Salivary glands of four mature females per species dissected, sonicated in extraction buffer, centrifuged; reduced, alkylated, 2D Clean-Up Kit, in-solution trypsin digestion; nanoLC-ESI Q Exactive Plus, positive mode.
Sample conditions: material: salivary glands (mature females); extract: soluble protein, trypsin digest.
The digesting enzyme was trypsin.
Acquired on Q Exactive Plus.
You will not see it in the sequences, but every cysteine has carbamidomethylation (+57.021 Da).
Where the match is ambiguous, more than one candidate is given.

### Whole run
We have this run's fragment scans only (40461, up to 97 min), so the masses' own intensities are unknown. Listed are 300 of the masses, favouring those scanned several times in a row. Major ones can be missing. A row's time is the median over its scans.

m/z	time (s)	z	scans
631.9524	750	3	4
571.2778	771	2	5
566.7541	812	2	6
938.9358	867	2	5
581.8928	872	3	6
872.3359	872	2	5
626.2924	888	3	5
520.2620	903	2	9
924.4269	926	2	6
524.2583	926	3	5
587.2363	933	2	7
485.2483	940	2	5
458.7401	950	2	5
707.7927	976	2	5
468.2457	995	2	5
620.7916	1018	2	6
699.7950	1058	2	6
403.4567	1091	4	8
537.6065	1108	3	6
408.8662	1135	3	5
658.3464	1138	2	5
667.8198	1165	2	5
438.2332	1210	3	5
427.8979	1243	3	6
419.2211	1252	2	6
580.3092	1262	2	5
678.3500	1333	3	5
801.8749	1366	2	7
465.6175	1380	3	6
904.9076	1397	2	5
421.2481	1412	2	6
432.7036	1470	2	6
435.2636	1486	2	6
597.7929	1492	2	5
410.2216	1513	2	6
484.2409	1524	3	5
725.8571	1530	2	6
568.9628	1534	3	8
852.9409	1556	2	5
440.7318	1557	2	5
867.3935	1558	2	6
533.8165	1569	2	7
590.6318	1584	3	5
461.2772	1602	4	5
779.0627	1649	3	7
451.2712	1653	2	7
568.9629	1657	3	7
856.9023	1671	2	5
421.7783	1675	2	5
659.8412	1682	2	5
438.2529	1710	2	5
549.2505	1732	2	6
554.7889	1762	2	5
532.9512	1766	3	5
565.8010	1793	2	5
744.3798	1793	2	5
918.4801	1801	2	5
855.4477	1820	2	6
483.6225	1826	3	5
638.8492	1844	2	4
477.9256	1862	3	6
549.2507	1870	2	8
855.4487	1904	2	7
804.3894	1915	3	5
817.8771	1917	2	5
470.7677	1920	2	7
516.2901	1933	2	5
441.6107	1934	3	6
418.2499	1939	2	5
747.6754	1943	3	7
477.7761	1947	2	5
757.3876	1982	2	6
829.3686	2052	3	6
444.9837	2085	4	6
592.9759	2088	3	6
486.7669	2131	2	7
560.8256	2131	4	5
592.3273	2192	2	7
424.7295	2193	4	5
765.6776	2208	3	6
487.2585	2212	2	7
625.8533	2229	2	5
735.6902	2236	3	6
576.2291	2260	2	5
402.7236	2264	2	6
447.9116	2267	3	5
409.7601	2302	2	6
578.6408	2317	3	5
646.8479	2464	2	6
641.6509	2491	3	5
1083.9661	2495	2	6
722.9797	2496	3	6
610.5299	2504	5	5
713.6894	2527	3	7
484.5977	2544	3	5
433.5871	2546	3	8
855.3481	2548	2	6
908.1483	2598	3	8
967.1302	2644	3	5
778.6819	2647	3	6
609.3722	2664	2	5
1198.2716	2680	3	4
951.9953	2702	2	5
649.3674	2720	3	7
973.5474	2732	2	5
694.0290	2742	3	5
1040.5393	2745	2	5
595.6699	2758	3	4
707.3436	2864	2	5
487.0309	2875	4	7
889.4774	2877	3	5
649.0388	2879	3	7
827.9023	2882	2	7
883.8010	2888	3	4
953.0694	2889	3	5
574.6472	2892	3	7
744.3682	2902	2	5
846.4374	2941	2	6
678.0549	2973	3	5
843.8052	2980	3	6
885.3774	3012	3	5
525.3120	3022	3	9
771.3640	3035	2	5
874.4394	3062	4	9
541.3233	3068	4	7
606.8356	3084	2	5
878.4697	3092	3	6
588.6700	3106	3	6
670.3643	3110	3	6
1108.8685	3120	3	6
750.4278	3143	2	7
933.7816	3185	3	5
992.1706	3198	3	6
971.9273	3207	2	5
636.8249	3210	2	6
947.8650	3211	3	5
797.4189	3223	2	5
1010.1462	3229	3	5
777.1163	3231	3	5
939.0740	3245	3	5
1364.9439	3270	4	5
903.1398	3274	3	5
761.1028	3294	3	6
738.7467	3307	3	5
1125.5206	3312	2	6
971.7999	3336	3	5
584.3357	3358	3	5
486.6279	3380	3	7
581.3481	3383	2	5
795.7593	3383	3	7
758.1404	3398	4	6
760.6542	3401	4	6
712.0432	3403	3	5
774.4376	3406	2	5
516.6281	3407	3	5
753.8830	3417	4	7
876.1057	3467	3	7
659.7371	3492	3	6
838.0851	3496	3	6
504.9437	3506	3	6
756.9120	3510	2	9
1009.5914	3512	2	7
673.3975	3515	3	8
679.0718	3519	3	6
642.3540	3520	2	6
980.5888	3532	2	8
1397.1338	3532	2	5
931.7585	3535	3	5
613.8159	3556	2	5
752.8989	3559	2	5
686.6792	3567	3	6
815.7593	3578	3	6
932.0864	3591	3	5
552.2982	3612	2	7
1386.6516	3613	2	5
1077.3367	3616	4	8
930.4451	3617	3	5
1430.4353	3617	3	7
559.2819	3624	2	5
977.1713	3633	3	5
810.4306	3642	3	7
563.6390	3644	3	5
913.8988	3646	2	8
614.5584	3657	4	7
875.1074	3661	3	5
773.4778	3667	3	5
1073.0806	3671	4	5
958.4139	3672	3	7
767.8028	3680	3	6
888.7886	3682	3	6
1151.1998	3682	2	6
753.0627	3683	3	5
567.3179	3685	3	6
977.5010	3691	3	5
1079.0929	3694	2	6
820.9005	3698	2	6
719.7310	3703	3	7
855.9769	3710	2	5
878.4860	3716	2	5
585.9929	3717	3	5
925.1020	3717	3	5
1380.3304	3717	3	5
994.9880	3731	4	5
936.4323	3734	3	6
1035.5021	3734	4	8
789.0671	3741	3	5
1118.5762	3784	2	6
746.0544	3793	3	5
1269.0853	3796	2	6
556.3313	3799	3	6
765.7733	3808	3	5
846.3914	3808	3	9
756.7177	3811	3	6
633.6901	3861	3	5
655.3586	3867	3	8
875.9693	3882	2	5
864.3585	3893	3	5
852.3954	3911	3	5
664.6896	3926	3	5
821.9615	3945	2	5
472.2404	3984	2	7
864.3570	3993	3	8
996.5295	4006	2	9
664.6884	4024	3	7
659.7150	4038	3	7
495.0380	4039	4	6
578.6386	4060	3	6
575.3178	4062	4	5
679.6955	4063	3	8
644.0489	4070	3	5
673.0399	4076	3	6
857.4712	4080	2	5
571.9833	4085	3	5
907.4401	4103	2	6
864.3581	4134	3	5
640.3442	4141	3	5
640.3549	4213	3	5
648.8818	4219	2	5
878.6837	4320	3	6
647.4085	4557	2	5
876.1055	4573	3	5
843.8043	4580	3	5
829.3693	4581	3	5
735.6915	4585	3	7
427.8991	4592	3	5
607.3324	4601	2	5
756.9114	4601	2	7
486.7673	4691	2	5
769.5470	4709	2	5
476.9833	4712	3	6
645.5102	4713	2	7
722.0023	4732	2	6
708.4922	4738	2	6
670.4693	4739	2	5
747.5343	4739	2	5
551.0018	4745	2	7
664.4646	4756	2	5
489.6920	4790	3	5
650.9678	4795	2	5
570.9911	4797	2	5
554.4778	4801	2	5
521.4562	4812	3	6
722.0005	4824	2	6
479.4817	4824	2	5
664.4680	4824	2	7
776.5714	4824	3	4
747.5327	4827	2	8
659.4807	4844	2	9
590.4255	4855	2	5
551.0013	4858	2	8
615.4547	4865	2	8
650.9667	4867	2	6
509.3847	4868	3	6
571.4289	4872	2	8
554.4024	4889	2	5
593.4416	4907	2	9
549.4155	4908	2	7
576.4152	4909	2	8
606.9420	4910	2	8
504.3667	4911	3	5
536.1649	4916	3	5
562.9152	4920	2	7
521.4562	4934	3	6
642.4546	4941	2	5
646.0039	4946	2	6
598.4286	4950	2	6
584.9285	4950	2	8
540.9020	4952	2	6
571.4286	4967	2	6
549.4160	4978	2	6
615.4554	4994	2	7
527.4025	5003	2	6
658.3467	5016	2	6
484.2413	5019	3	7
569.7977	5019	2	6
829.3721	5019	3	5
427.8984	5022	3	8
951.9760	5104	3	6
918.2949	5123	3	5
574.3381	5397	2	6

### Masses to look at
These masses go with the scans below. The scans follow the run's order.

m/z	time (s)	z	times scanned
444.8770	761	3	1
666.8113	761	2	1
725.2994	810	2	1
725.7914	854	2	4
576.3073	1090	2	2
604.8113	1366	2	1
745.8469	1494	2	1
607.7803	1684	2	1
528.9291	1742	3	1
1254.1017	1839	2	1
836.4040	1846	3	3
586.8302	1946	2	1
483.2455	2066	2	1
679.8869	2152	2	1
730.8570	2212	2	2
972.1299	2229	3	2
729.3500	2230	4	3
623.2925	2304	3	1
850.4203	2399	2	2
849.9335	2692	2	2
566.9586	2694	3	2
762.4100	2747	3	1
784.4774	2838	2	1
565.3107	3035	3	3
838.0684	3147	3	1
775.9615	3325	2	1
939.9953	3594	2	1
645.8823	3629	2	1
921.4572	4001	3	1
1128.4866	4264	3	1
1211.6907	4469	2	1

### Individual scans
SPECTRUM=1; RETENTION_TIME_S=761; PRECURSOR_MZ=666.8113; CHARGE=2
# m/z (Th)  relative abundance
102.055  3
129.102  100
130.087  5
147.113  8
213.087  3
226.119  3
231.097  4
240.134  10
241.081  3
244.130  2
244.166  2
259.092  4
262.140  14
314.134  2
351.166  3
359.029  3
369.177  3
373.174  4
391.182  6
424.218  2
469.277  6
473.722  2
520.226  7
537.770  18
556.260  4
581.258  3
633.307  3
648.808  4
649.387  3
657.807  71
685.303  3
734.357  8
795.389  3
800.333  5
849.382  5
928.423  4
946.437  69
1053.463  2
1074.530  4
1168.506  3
Peaks accounted for: {"147.113": "y1", "262.140": "y2", "391.182": "y3", "520.226": "y4", "633.307": "y5", "734.357": "y6", "849.382": "y7", "946.437": "y8", "473.722": "y8^2+", "1074.530": "y9", "537.770": "y9^2+", "259.092": "b2", "129.102": "y1-18", "130.087": "y1-17", "244.130": "y2-18", "373.174": "y3-18", "928.423": "y8-18", "241.081": "b2-18", "369.177": "b3-18", "581.258": "b5-18", "795.389": "b7-18", "1168.506": "b10-18", "102.055": "a1", "231.097": "a2", "657.807": "precursor-18^2+", "213.087": "internal-PD", "314.134": "internal-PDT", "556.260": "internal-PDTIE", "685.303": "internal-PDTIEE"}
Rank 1: EEKPDTIEEDK [near certain, 99%]

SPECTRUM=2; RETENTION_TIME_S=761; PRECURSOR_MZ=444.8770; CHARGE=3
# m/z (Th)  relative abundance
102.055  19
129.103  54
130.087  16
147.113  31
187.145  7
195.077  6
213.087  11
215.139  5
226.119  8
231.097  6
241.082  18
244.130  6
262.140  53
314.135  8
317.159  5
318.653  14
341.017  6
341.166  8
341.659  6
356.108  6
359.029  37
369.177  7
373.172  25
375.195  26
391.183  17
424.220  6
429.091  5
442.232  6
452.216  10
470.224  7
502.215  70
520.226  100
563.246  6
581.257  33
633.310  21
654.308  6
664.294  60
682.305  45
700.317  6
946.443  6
Same neutral mass as scan 1, at another charge and at about the same time. Recurring here: that scan's y1, y2, y3, y4, y5 and y8.
Peaks accounted for: {"147.113": "y1", "262.140": "y2", "391.183": "y3", "520.226": "y4", "633.310": "y5", "317.159": "y5^2+", "946.443": "y8", "700.317": "b6", "129.103": "y1-18", "130.087": "y1-17", "244.130": "y2-18", "373.172": "y3-18", "502.215": "y4-18", "241.082": "b2-18", "369.177": "b3-18", "581.257": "b5-18", "682.305": "b6-18", "341.659": "b6-18^2+", "102.055": "a1", "231.097": "a2", "187.145": "internal-TI-28", "213.087": "internal-PD", "215.139": "internal-TI", "314.135": "internal-PDT", "442.232": "internal-KPDT", "470.224": "internal-EKPD"}
Rank 1: EEKPDTIEEDK [near certain, 99%]

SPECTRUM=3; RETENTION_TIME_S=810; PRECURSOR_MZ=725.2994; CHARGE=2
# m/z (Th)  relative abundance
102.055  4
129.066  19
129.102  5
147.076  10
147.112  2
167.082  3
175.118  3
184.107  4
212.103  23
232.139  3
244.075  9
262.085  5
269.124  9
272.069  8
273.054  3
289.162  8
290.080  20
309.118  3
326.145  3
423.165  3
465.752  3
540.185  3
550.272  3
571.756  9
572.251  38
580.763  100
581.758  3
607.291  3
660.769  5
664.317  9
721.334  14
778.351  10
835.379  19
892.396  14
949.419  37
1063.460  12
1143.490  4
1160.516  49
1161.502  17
Peaks accounted for: {"175.118": "y1", "232.139": "y2", "289.162": "y3", "550.272": "y6", "607.291": "y7", "664.317": "y8", "721.334": "y9", "778.351": "y10", "835.379": "y11", "892.396": "y12", "949.419": "y13", "1063.460": "y14", "1160.516": "y15", "580.763": "y15^2+", "660.769": "y16^2+", "290.080": "b2", "1143.490": "y15-17", "572.251": "y15-17^2+", "272.069": "b2-18", "540.185": "b5-18", "102.055": "a1", "262.085": "a2", "184.107": "internal-PN-28", "212.103": "internal-PN", "269.124": "internal-PNG", "326.145": "internal-PNGG"}
Rank 1: ECPNGGGGGGGGGFGGR [near certain, 99%]

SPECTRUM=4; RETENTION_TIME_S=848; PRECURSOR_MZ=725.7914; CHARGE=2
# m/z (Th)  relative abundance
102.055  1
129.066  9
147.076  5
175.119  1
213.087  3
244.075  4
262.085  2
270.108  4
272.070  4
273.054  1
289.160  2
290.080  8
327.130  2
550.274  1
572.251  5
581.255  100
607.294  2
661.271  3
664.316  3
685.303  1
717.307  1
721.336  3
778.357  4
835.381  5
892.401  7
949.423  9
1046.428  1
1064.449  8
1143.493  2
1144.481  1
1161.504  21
Relative to scan 3, the neutral mass is about 0.98 Da heavier. The peaks in common include scan 3's y6, y7, y8, y9, y10, y11, y12 and y13. Moved by the same mass, divided by the ion's charge: scan 3's y14 to 1064.449, y15 to 1161.504, y15^2+ to 581.255, y16^2+ to 661.271.
Peaks accounted for: {"175.119": "y1", "289.160": "y3", "550.274": "y6", "607.294": "y7", "664.316": "y8", "721.336": "y9", "778.357": "y10", "835.381": "y11", "892.401": "y12", "949.423": "y13", "1064.449": "y14", "1161.504": "y15", "581.255": "y15^2+", "661.271": "y16^2+", "290.080": "b2", "1144.481": "y15-17", "272.070": "b2-18", "102.055": "a1", "262.085": "a2", "213.087": "internal-PN(deam)", "270.108": "internal-PN(deam)G", "327.130": "internal-PN(deam)GG"}
Rank 1: ECPN(deam)GGGGGGGGGFGGR [near certain, 99%]

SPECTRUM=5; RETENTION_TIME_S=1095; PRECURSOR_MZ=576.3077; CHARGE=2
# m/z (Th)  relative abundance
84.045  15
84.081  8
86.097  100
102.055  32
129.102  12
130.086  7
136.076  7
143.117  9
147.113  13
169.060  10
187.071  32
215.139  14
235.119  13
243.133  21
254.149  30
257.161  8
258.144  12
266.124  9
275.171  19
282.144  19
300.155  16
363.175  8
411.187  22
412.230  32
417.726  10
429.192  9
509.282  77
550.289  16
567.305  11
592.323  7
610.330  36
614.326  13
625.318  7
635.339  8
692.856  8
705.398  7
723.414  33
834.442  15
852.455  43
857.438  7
Peaks accounted for: none made
Rank 1: none found

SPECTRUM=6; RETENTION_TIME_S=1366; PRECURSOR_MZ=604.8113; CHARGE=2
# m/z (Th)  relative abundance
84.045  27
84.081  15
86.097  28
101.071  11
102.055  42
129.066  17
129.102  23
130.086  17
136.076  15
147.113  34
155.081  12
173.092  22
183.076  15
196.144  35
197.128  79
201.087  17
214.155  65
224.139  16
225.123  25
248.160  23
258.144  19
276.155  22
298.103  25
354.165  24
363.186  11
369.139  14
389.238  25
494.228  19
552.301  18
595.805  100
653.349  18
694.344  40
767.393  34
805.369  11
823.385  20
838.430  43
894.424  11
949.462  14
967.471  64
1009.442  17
Peaks accounted for: {"147.113": "y1", "276.155": "y2", "389.238": "y3", "552.301": "y4", "653.349": "y5", "767.393": "y6", "838.430": "y7", "967.471": "y8", "129.102": "y1-18", "130.086": "y1-17", "258.144": "y2-18", "949.462": "y8-18", "224.139": "b2-18", "225.123": "b2-17", "354.165": "b3-17", "101.071": "a1", "214.155": "a2", "595.805": "precursor-18^2+", "173.092": "internal-EA-28", "183.076": "internal-EA-18", "201.087": "internal-EA", "84.045": "imm. E-18", "84.081": "imm. K-17", "86.097": "imm. L/I", "102.055": "imm. E", "136.076": "imm. Y"}
Rank 1: QIEANTYLEK [near certain, 99%]

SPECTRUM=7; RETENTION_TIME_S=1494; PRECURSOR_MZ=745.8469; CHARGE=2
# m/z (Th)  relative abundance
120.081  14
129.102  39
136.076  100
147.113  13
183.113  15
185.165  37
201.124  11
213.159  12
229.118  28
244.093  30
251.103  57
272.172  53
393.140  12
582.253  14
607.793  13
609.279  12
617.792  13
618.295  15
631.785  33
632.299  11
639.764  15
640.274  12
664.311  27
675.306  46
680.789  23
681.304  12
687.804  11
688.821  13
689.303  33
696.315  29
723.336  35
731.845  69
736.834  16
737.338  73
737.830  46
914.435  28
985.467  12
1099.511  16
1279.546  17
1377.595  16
Peaks accounted for: none made
Rank 1: unidentified

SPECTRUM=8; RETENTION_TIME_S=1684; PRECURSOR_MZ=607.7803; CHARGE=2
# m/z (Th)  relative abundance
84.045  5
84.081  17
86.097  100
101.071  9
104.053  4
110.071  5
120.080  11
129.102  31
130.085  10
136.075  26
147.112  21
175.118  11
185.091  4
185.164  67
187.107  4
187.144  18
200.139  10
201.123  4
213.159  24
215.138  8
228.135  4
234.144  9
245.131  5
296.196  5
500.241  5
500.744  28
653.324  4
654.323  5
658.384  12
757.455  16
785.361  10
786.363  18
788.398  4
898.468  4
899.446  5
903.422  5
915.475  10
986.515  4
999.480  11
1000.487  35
Peaks accounted for: none made
Rank 1: no peptide assigned

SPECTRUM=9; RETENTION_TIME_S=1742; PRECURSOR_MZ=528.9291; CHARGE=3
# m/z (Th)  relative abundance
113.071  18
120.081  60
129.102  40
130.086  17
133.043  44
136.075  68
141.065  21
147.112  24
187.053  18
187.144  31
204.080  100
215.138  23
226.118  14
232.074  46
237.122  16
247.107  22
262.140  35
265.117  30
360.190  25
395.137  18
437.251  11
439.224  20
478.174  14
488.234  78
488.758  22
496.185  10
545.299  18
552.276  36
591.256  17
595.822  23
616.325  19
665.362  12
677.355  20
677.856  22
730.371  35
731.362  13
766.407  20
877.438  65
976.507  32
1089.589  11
Peaks accounted for: {"147.112": "y1", "262.140": "y2", "488.234": "y4", "616.325": "y5", "730.371": "y6", "877.438": "y7", "439.224": "y7^2+", "976.507": "y8", "488.758": "y8^2+", "1089.589": "y9", "545.299": "y9^2+", "595.822": "y10^2+", "677.355": "y11^2+", "232.074": "b2", "395.137": "b3", "496.185": "b4", "129.102": "y1-18", "130.086": "y1-17", "478.174": "b4-18", "591.256": "b5-18", "133.043": "a1", "204.080": "a2", "187.144": "internal-TL-28", "215.138": "internal-TL", "237.122": "internal-YT-28", "247.107": "internal-YT-18", "265.117": "internal-YT", "120.081": "imm. F", "136.075": "imm. Y", "677.856": "y11^2+ M+1"}
Rank 1: CAYTLVFNKPEDK [near certain, 99%]

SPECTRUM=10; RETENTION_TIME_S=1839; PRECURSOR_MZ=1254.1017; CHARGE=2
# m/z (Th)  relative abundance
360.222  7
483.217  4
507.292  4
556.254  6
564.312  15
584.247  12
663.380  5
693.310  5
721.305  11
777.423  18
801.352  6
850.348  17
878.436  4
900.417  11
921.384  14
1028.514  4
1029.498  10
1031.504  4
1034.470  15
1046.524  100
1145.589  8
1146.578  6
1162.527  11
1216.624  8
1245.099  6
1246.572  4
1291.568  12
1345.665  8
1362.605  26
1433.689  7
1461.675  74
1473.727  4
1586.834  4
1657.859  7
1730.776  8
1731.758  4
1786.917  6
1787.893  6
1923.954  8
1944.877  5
Peaks accounted for: {"360.222": "y3", "507.292": "y4", "564.312": "y5", "663.380": "y6", "777.423": "y7", "1046.524": "y10", "1145.589": "y11", "1216.624": "y12", "1345.665": "y13", "1473.727": "y14", "1657.859": "y16", "1923.954": "y18", "584.247": "b5", "721.305": "b6", "850.348": "b7", "921.384": "b8", "1034.470": "b9", "1162.527": "b10", "1291.568": "b11", "1362.605": "b12", "1461.675": "b13", "1730.776": "b16", "1028.514": "y10-18", "1029.498": "y10-17", "556.254": "a5", "693.310": "a6", "1433.689": "a13", "1245.099": "precursor-18^2+", "483.217": "internal-PGDNV"}
Rank 1: SVEMHHEALQEAVPGDNVGFNVK [near certain, 99%]

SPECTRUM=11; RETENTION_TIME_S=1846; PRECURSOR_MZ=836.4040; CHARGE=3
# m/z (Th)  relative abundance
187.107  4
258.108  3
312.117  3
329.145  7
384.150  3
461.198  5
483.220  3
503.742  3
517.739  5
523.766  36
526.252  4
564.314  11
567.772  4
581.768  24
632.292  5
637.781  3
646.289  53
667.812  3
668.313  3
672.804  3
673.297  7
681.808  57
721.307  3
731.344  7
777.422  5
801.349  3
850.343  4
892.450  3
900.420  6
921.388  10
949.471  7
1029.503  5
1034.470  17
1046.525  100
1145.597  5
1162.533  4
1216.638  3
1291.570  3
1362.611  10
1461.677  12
Same neutral mass as scan 10, at another charge and at about the same time. The peaks in common include scan 10's b11, b12, b13, y5, y7, y10, y11 and y12.
Peaks accounted for: {"564.314": "y5", "777.422": "y7", "892.450": "y8", "949.471": "y9", "1046.525": "y10", "523.766": "y10^2+", "1145.597": "y11", "1216.638": "y12", "187.107": "b2", "721.307": "b6", "850.343": "b7", "921.388": "b8", "461.198": "b8^2+", "1034.470": "b9", "517.739": "b9^2+", "1162.533": "b10", "581.768": "b10^2+", "1291.570": "b11", "646.289": "b11^2+", "1362.611": "b12", "681.808": "b12^2+", "1461.677": "b13", "731.344": "b13^2+", "1029.503": "y10-17", "637.781": "b11-17^2+", "672.804": "b12-18^2+", "673.297": "b12-17^2+", "258.108": "internal-QE", "329.145": "internal-QEA", "384.150": "internal-PGDN", "483.220": "internal-PGDNV"}
Rank 1: SVEMHHEALQEAVPGDNVGFNVK [near certain, 99%]

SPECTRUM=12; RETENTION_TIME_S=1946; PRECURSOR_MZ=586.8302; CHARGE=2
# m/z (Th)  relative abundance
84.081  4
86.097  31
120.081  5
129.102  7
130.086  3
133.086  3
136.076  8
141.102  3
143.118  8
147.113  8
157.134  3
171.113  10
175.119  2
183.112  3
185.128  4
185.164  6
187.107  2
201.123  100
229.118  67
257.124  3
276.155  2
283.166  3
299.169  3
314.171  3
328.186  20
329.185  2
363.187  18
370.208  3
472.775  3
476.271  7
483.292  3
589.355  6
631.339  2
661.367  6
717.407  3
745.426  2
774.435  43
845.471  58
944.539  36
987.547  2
Peaks accounted for: {"147.113": "y1", "276.155": "y2", "363.187": "y3", "476.271": "y4", "589.355": "y5", "717.407": "y6", "774.435": "y7", "845.471": "y8", "944.539": "y9", "472.775": "y9^2+", "229.118": "b2", "328.186": "b3", "129.102": "y1-18", "130.086": "y1-17", "201.123": "a2", "143.118": "internal-VA-28", "171.113": "internal-VA", "257.124": "internal-AGQ", "299.169": "internal-GQL", "370.208": "internal-AGQL", "84.081": "imm. K-17", "86.097": "imm. L/I"}
Rank 1: DIVAGQLISEK [near certain, 99%]

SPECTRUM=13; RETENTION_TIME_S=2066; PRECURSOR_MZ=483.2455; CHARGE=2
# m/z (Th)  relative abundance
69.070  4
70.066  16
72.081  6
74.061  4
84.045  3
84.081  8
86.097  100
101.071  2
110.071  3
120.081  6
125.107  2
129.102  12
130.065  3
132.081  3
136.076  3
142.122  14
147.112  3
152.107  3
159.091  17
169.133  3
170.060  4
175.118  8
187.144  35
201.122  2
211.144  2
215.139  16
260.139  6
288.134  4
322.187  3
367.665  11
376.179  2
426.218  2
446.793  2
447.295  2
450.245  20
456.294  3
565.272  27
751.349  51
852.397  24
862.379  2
Peaks accounted for: {"175.118": "y1", "322.187": "y2", "450.245": "y3", "565.272": "y4", "751.349": "y5", "376.179": "y5^2+", "852.397": "y6", "215.139": "b2", "367.665": "y5-17^2+", "187.144": "a2", "260.139": "internal-TW-28", "288.134": "internal-TW", "74.061": "imm. T", "84.045": "imm. Q-17", "86.097": "imm. L/I", "101.071": "imm. Q", "120.081": "imm. F", "159.091": "imm. W"}
Rank 1: ITWDQFR [near certain, 99%]

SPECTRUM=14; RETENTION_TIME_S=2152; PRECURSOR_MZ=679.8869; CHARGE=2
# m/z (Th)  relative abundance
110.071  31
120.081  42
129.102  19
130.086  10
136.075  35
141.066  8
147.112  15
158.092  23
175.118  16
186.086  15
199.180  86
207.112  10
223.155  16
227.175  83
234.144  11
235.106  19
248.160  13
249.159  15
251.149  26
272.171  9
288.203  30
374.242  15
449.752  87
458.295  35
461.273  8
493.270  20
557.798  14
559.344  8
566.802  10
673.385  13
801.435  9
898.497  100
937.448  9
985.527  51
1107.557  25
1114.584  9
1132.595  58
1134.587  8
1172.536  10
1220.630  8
Peaks accounted for: {"147.112": "y1", "248.160": "y2", "458.295": "y4", "559.344": "y5", "673.385": "y6", "898.497": "y8", "449.752": "y8^2+", "985.527": "y9", "493.270": "y9^2+", "1132.595": "y10", "566.802": "y10^2+", "227.175": "b2", "374.242": "b3", "461.273": "b4", "129.102": "y1-18", "130.086": "y1-17", "1114.584": "y10-18", "557.798": "y10-18^2+", "199.180": "a2", "207.112": "internal-FS-28", "235.106": "internal-FS", "120.081": "imm. F"}
Rank 1: LLFSPQNTPITK [near certain, 99%]

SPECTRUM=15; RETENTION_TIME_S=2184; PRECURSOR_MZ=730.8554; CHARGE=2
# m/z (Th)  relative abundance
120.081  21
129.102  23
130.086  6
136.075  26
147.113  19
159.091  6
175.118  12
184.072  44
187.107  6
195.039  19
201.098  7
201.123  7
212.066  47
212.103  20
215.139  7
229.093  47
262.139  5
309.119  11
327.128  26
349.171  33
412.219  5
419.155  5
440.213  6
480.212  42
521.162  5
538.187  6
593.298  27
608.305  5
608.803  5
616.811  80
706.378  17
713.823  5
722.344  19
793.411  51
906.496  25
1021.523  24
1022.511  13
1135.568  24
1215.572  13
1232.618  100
Peaks accounted for: {"147.113": "y1", "262.139": "y2", "349.171": "y3", "480.212": "y4", "593.298": "y5", "706.378": "y6", "793.411": "y7", "906.496": "y8", "1021.523": "y9", "1135.568": "y10", "1232.618": "y11", "616.811": "y11^2+", "229.093": "b2", "129.102": "y1-18", "130.086": "y1-17", "608.305": "y11-17^2+", "212.066": "b2-17", "309.119": "b3-17", "538.187": "b5-17", "201.098": "a2", "722.344": "precursor-17^2+", "201.123": "internal-LS", "212.103": "internal-NP", "327.128": "internal-PND", "440.213": "internal-PNDL", "608.803": "y11-17^2+ M+1"}
Rank 1: NNPNDLSLLMSDK [near certain, 99%]

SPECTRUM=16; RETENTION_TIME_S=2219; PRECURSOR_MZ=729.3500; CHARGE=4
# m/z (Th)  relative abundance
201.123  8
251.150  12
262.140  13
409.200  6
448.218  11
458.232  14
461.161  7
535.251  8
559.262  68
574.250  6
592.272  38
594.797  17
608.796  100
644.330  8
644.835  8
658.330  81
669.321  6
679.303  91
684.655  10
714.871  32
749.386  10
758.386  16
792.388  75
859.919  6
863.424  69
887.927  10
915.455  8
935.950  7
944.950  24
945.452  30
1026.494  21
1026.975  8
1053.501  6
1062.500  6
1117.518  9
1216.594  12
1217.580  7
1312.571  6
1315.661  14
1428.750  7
Peaks accounted for: {"262.140": "y2", "448.218": "y3", "535.251": "y4", "592.272": "y5", "679.303": "y6", "792.388": "y7", "863.424": "y8", "1026.494": "y9", "1312.571": "y12", "251.150": "b2", "669.321": "b6", "915.455": "b8", "458.232": "b8^2+", "1117.518": "b10", "559.262": "b10^2+", "1216.594": "b11", "608.796": "b11^2+", "1315.661": "b12", "658.330": "b12^2+", "1428.750": "b13", "714.871": "b13^2+", "758.386": "b14^2+", "887.927": "b17^2+", "944.950": "b18^2+", "684.655": "b19^3+", "749.386": "b14-18^2+", "935.950": "b18-18^2+", "201.123": "internal-LS", "945.452": "b18^2+ M+1"}
Rank 1: LHGHSHFVSDVVLSSDGNYALSGSWDK [near certain, 99%]

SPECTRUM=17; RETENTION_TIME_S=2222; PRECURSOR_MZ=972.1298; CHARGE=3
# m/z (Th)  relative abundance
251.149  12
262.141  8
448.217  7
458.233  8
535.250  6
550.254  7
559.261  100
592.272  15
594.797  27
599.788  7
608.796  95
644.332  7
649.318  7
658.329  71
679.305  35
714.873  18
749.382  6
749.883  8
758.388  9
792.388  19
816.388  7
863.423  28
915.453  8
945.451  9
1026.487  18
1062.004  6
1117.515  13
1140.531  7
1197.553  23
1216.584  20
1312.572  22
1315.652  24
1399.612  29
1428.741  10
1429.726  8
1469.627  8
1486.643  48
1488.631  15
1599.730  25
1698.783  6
Same neutral mass as scan 16, in a different charge state and at about the same time. The peaks in common include that scan's y3, y4, y5, y6, y7, y8, y9 and y12.
Peaks accounted for: {"262.141": "y2", "448.217": "y3", "535.250": "y4", "592.272": "y5", "679.305": "y6", "792.388": "y7", "863.423": "y8", "1026.487": "y9", "1140.531": "y10", "1197.553": "y11", "1312.572": "y12", "1399.612": "y13", "1486.643": "y14", "1599.730": "y15", "1698.783": "y16", "251.149": "b2", "816.388": "b7", "915.453": "b8", "458.233": "b8^2+", "1117.515": "b10", "559.261": "b10^2+", "1216.584": "b11", "608.796": "b11^2+", "1315.652": "b12", "658.329": "b12^2+", "1428.741": "b13", "714.873": "b13^2+", "758.388": "b14^2+", "1062.004": "b20^2+", "1469.627": "y14-17", "550.254": "b10-18^2+", "599.788": "b11-18^2+", "649.318": "b12-18^2+", "749.382": "b14-18^2+", "749.883": "b14-18^2+ M+1"}
Rank 1: LHGHSHFVSDVVLSSDGNYALSGSWDK [near certain, 99%]

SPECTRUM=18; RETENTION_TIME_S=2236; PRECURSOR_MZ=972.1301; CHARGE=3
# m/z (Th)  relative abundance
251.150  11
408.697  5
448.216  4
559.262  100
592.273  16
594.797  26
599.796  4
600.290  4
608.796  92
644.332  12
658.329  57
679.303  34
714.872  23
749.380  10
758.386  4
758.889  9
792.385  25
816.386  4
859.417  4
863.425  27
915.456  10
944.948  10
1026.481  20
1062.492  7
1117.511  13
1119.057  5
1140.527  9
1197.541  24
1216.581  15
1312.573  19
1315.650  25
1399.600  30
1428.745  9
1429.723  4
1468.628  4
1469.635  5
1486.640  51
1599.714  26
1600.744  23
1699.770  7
Same precursor as scan 17 and at about the same time. Shared peaks include scan 17's y8, y9, y10, y11, y12, y13, y14 and y15.
Peaks accounted for: {"448.216": "y3", "592.273": "y5", "679.303": "y6", "792.385": "y7", "863.425": "y8", "1026.481": "y9", "1140.527": "y10", "1197.541": "y11", "1312.573": "y12", "1399.600": "y13", "1486.640": "y14", "1599.714": "y15", "251.150": "b2", "816.386": "b7", "408.697": "b7^2+", "915.456": "b8", "1117.511": "b10", "559.262": "b10^2+", "1216.581": "b11", "608.796": "b11^2+", "1315.650": "b12", "658.329": "b12^2+", "1428.745": "b13", "714.872": "b13^2+", "758.386": "b14^2+", "859.417": "b16^2+", "944.948": "b18^2+", "1468.628": "y14-18", "599.796": "b11-18^2+", "749.380": "b14-18^2+", "1469.635": "y14-18 M+1"}
Rank 1: LHGHSHFVSDVVLSSDGNYALSGSWDK [near certain, 99%]

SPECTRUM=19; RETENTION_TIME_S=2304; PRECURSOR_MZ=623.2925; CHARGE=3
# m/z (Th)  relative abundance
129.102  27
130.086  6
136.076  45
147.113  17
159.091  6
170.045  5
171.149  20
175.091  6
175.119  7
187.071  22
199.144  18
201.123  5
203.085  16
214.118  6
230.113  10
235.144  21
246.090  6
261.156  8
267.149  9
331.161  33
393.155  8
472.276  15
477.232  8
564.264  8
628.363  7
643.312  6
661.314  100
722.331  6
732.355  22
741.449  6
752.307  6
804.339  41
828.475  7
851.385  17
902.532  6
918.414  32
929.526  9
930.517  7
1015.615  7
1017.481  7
Peaks accounted for: none made
Rank 1: unidentified

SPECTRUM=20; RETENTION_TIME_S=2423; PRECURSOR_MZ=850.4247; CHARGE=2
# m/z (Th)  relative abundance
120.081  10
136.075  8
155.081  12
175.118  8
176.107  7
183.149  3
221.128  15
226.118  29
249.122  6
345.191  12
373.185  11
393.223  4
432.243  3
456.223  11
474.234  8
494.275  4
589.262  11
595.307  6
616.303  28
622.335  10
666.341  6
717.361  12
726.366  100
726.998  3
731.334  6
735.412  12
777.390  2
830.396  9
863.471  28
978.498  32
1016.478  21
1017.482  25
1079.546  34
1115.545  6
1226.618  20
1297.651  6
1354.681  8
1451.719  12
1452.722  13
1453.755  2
Peaks accounted for: {"175.118": "y1", "393.223": "y3", "494.275": "y4", "622.335": "y5", "735.412": "y6", "863.471": "y7", "432.243": "y7^2+", "978.498": "y8", "1079.546": "y9", "1226.618": "y10", "1297.651": "y11", "1354.681": "y12", "1451.719": "y13", "726.366": "y13^2+", "249.122": "b2", "474.234": "b5", "717.361": "y13-18^2+", "456.223": "b5-18", "221.128": "a2", "155.081": "internal-PG", "226.118": "internal-PGA", "373.185": "internal-PGAF", "589.262": "internal-PGAFTN(deam)", "120.081": "imm. F", "1452.722": "y13 M+1"}
Rank 1: FTPGAFTN(deam)QIQTAFR [near certain, 99%]

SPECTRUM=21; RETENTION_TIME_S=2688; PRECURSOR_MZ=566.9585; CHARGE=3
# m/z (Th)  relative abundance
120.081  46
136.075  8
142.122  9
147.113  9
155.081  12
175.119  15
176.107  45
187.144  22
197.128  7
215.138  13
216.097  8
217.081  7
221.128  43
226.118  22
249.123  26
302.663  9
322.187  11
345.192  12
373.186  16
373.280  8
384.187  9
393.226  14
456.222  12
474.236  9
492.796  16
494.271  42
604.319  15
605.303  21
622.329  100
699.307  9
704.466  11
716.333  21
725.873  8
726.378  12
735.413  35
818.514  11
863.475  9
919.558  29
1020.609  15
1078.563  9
Against scan 20, the neutral mass is about 0.98 Da lighter. The peaks in common include scan 20's b2, b5, y1, y3, y4, y5, y6 and y7. Shifted by that mass, divided by the ion's charge: scan 20's y9 to 1078.563, y13^2+ to 725.873.
Peaks accounted for: {"175.119": "y1", "322.187": "y2", "393.226": "y3", "494.271": "y4", "622.329": "y5", "735.413": "y6", "863.475": "y7", "1078.563": "y9", "725.873": "y13^2+", "249.123": "b2", "474.236": "b5", "604.319": "y5-18", "605.303": "y5-17", "302.663": "y5-18^2+", "456.222": "b5-18", "221.128": "a2", "155.081": "internal-PG", "216.097": "internal-TN", "226.118": "internal-PGA", "373.186": "internal-PGAF", "120.081": "imm. F", "726.378": "y13^2+ M+1"}
Rank 1: FTPGAFTNQIQTAFR [near certain, 99%]
Probable second peptide in the scan: ITTNAFLILK (2+, m/z 567.35): y1 147.113, b2 215.138, y3 373.280, y6 704.466, y7 818.514, y8 919.558, y9 1020.609

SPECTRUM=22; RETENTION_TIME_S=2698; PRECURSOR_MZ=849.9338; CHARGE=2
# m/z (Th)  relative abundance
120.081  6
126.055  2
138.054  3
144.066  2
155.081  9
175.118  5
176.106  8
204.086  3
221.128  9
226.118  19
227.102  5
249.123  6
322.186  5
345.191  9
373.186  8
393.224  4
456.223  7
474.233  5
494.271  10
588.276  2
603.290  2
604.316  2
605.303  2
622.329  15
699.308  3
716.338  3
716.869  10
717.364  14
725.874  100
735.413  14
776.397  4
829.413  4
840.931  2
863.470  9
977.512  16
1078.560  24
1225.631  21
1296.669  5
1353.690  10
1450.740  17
The same neutral mass as scan 21, in a different charge state and at about the same time. The peaks in common include that scan's y2, y3, y4, y5, y6, y7, y9 and y13^2+.
Peaks accounted for: {"175.118": "y1", "322.186": "y2", "393.224": "y3", "494.271": "y4", "622.329": "y5", "735.413": "y6", "863.470": "y7", "977.512": "y8", "1078.560": "y9", "1225.631": "y10", "1296.669": "y11", "1353.690": "y12", "1450.740": "y13", "725.874": "y13^2+", "776.397": "y14^2+", "249.123": "b2", "474.233": "b5", "604.316": "y5-18", "605.303": "y5-17", "716.869": "y13-18^2+", "717.364": "y13-17^2+", "456.223": "b5-18", "603.290": "b6-18", "221.128": "a2", "840.931": "precursor-18^2+", "155.081": "internal-PG", "226.118": "internal-PGA", "373.186": "internal-PGAF", "588.276": "internal-PGAFTN", "120.081": "imm. F"}
Rank 1: FTPGAFTNQIQTAFR [near certain, 99%]

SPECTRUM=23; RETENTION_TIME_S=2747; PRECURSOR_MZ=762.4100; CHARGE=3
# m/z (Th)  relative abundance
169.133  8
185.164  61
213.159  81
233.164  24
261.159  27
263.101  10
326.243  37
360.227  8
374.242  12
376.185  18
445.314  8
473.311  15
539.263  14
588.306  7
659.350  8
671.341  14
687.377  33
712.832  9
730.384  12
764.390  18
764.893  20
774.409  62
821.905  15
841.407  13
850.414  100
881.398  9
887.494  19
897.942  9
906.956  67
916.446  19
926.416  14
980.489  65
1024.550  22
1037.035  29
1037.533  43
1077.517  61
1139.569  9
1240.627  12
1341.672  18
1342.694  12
Peaks accounted for: {"687.377": "y7", "774.409": "y8", "887.494": "y9", "1024.550": "y10", "1139.569": "y11", "1240.627": "y12", "1341.672": "y13", "671.341": "y13^2+", "764.390": "y15^2+", "821.905": "y16^2+", "850.414": "y17^2+", "906.956": "y18^2+", "980.489": "y19^2+", "1037.035": "y20^2+", "213.159": "b2", "326.243": "b3", "473.311": "b4", "841.407": "y17-18^2+", "897.942": "y18-18^2+", "185.164": "a2", "445.314": "a4", "233.164": "internal-LF-28", "261.159": "internal-LF", "374.242": "internal-LLF", "764.893": "y15^2+ M+1", "1037.533": "y20^2+ M+1"}
Rank 1: VLLFLGDSVTTDHISPAGSISR [near certain, 99%]

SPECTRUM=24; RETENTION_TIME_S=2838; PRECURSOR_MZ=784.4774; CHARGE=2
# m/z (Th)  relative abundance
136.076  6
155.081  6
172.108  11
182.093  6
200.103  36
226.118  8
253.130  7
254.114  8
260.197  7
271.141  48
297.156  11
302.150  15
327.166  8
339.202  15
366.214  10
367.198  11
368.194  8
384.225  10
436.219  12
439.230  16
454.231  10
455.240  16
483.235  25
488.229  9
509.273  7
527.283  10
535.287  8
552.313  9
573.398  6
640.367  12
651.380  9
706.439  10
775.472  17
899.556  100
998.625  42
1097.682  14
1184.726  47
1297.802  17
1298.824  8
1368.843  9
Peaks accounted for: {"260.197": "y2", "573.398": "y5", "899.556": "y9", "998.625": "y10", "1097.682": "y11", "1184.726": "y12", "1297.802": "y13", "1368.843": "y14", "200.103": "b2", "271.141": "b3", "384.225": "b4", "182.093": "b2-18", "253.130": "b3-18", "254.114": "b3-17", "366.214": "b4-18", "367.198": "b4-17", "454.231": "b5-17", "552.313": "b6-18", "651.380": "b7-18", "172.108": "a2", "775.472": "precursor-18^2+", "327.166": "internal-PSAA", "527.283": "internal-PSAASL"}
Rank 1: QAAISVVPSAASLIIK [near certain, 99%]

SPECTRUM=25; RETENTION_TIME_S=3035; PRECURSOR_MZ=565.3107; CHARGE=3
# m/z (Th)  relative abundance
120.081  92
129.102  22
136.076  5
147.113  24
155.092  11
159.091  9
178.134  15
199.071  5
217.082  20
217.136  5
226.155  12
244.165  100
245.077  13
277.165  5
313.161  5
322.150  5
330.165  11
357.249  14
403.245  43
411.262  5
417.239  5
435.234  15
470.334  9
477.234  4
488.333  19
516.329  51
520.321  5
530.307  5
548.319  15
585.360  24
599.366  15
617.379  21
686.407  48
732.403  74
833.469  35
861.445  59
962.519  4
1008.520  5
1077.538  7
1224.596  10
Peaks accounted for: {"147.113": "y1", "244.165": "y2", "357.249": "y3", "470.334": "y4", "585.360": "y5", "686.407": "y6", "833.469": "y7", "417.239": "y7^2+", "962.519": "y8", "1077.538": "y9", "403.245": "b3", "516.329": "b4", "617.379": "b5", "732.403": "b6", "861.445": "b7", "1008.520": "b8", "1224.596": "b10", "129.102": "y1-18", "226.155": "y2-18", "120.081": "b2-17^2+", "599.366": "b5-18", "488.333": "a4", "199.071": "internal-TD-18", "217.082": "internal-TD", "245.077": "internal-DE", "330.165": "internal-ITD", "477.234": "internal-FITD"}
Rank 1: RVFITDEFTDLLPK [near certain, 99%]

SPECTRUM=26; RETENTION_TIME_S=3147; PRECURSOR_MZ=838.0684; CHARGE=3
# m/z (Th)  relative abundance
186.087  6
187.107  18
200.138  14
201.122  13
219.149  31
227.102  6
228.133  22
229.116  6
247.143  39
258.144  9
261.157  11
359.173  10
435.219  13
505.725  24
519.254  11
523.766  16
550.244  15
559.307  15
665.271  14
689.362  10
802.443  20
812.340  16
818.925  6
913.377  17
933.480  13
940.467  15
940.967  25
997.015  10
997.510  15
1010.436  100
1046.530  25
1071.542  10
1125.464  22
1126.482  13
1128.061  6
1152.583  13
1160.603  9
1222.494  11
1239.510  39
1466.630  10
Peaks accounted for: {"261.157": "y2", "435.219": "y4", "550.244": "y5", "665.271": "y6", "812.340": "y7", "913.377": "y8", "1010.436": "y9", "505.725": "y9^2+", "1125.464": "y10", "1239.510": "y11", "1466.630": "y13", "247.143": "b2", "689.362": "b7", "802.443": "b8", "933.480": "b9", "1160.603": "b11", "1222.494": "y11-17", "219.149": "a2", "186.087": "internal-AN", "200.138": "internal-NL-28", "201.122": "internal-LS", "228.133": "internal-NL", "258.144": "internal-LSG", "359.173": "internal-NLM"}
Rank 1: VFLSGANLMLNINDPTFDDSSNK [near certain, 99%]

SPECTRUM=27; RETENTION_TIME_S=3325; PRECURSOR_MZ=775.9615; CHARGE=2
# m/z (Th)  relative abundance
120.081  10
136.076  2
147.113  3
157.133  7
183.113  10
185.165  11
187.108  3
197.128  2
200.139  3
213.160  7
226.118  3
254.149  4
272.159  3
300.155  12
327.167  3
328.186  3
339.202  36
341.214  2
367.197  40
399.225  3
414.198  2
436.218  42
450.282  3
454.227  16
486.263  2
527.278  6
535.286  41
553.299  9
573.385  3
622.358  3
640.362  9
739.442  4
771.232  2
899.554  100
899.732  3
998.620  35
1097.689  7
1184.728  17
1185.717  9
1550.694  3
Against scan 24, the neutral mass is about 17.03 Da lighter. Shared peaks include that scan's y9, y10, y11 and y12. Moved by the same mass: that scan's b4 to 367.197.
Peaks accounted for: {"147.113": "y1", "899.554": "y9", "450.282": "y9^2+", "998.620": "y10", "1097.689": "y11", "1184.728": "y12", "367.197": "b4", "454.227": "b5", "553.299": "b6", "436.218": "b5-18", "535.286": "b6-18", "226.118": "a3", "339.202": "a4", "187.108": "internal-SV", "197.128": "internal-VP", "254.149": "internal-AIS-18", "272.159": "internal-AIS", "327.167": "internal-PSAA", "414.198": "internal-PSAAS"}
Rank 1: (pyro)-QAAISVVPSAASLIIK [very likely, 90%]

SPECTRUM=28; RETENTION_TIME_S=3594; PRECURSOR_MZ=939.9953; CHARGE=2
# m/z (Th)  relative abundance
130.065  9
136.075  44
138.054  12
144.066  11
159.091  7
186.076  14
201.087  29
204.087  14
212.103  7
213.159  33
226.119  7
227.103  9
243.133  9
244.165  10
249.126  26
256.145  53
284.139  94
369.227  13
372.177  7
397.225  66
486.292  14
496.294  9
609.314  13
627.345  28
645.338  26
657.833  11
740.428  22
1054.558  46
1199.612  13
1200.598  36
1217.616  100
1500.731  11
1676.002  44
Peaks accounted for: none made
Rank 1: no peptide assigned

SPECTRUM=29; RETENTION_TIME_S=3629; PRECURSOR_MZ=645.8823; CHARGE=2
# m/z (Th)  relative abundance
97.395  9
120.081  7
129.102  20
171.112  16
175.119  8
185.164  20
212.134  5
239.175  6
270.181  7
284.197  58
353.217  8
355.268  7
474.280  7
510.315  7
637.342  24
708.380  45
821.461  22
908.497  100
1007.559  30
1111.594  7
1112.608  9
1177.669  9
Peaks accounted for: {"175.119": "y1", "474.280": "y3", "637.342": "y4", "708.380": "y5", "821.461": "y6", "908.497": "y7", "1007.559": "y8", "1177.669": "y10", "171.112": "b2", "284.197": "b3", "270.181": "internal-GLV"}
Rank 1: LGLVSLAYLWR [near certain, 99%]

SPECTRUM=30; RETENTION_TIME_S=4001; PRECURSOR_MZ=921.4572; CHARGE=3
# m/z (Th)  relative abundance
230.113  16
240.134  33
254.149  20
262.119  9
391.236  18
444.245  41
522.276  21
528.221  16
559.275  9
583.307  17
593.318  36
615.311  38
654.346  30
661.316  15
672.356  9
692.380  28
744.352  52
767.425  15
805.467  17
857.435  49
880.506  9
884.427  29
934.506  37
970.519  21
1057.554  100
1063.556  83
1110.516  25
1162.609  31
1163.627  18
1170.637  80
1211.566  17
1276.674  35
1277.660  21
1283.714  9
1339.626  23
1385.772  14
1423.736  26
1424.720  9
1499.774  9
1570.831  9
Peaks accounted for: {"391.236": "y3", "522.276": "y4", "593.318": "y5", "692.380": "y6", "805.467": "y7", "934.506": "y8", "1063.556": "y9", "1162.609": "y10", "1276.674": "y11", "1423.736": "y12", "884.427": "b8", "1110.516": "b10", "1211.566": "b11", "1339.626": "b12", "240.134": "b3-18", "615.311": "b6-17", "661.316": "b12-18^2+", "230.113": "internal-TQ", "262.119": "internal-FN", "528.221": "internal-FQHD"}
Rank 1: GTVVFQHDPETQFNVEELVAMMLK [near certain, 99%]
Probable second peptide in the scan: ASIADTLISLIEGNPEAK (2+, m/z 921.50): y4 444.245, b6 559.275, b7 672.356, y7 744.352, y8 857.435, y9 970.519, y10 1057.554, y11 1170.637, y12 1283.714, y15 1570.831

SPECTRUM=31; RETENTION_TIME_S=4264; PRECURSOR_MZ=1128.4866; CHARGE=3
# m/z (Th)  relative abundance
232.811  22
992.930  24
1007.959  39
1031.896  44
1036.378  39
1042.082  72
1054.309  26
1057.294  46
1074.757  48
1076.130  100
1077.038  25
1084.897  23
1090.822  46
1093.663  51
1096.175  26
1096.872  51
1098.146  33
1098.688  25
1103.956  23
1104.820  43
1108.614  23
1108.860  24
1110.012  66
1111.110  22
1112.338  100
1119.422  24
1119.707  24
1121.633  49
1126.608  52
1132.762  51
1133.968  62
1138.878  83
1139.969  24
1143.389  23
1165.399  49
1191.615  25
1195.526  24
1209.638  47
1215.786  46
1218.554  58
Peaks accounted for: none made
Rank 1: no reliable match

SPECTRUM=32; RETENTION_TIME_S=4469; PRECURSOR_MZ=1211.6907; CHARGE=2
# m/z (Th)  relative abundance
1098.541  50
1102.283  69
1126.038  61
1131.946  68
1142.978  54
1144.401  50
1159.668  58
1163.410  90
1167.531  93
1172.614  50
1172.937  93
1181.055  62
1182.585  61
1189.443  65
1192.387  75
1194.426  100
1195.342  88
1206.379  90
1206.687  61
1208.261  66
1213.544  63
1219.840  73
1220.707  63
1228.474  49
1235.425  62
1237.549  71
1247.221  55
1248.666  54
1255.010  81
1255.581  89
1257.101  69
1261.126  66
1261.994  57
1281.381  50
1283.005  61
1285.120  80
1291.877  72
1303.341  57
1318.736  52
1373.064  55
Peaks accounted for: none made
Rank 1: no confident match

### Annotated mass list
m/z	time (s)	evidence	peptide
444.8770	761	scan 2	EEKPDTIEEDK
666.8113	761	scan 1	EEKPDTIEEDK
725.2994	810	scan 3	ECPNGGGGGGGGGFGGR
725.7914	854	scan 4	ECPN(deam)GGGGGGGGGFGGR
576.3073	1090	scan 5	unknown
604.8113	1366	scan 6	QIEANTYLEK
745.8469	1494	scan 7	unknown
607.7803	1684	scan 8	unknown
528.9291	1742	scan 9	CAYTLVFNKPEDK
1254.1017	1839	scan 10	SVEMHHEALQEAVPGDNVGFNVK
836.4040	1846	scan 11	SVEMHHEALQEAVPGDNVGFNVK
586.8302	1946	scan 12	DIVAGQLISEK
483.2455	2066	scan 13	ITWDQFR
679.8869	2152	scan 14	LLFSPQNTPITK
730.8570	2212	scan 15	NNPNDLSLLMSDK
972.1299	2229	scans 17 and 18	LHGHSHFVSDVVLSSDGNYALSGSWDK
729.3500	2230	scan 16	LHGHSHFVSDVVLSSDGNYALSGSWDK
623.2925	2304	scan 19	unknown
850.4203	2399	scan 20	FTPGAFTN(deam)QIQTAFR
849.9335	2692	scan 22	FTPGAFTNQIQTAFR
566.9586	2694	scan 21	FTPGAFTNQIQTAFR
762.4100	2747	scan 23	VLLFLGDSVTTDHISPAGSISR
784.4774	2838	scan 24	QAAISVVPSAASLIIK
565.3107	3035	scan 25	RVFITDEFTDLLPK
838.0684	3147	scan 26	VFLSGANLMLNINDPTFDDSSNK
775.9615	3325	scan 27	(pyro)-QAAISVVPSAASLIIK
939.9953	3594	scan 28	unknown
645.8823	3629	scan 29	LGLVSLAYLWR
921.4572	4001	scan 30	GTVVFQHDPETQFNVEELVAMMLK
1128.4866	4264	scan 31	unknown
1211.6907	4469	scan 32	unknown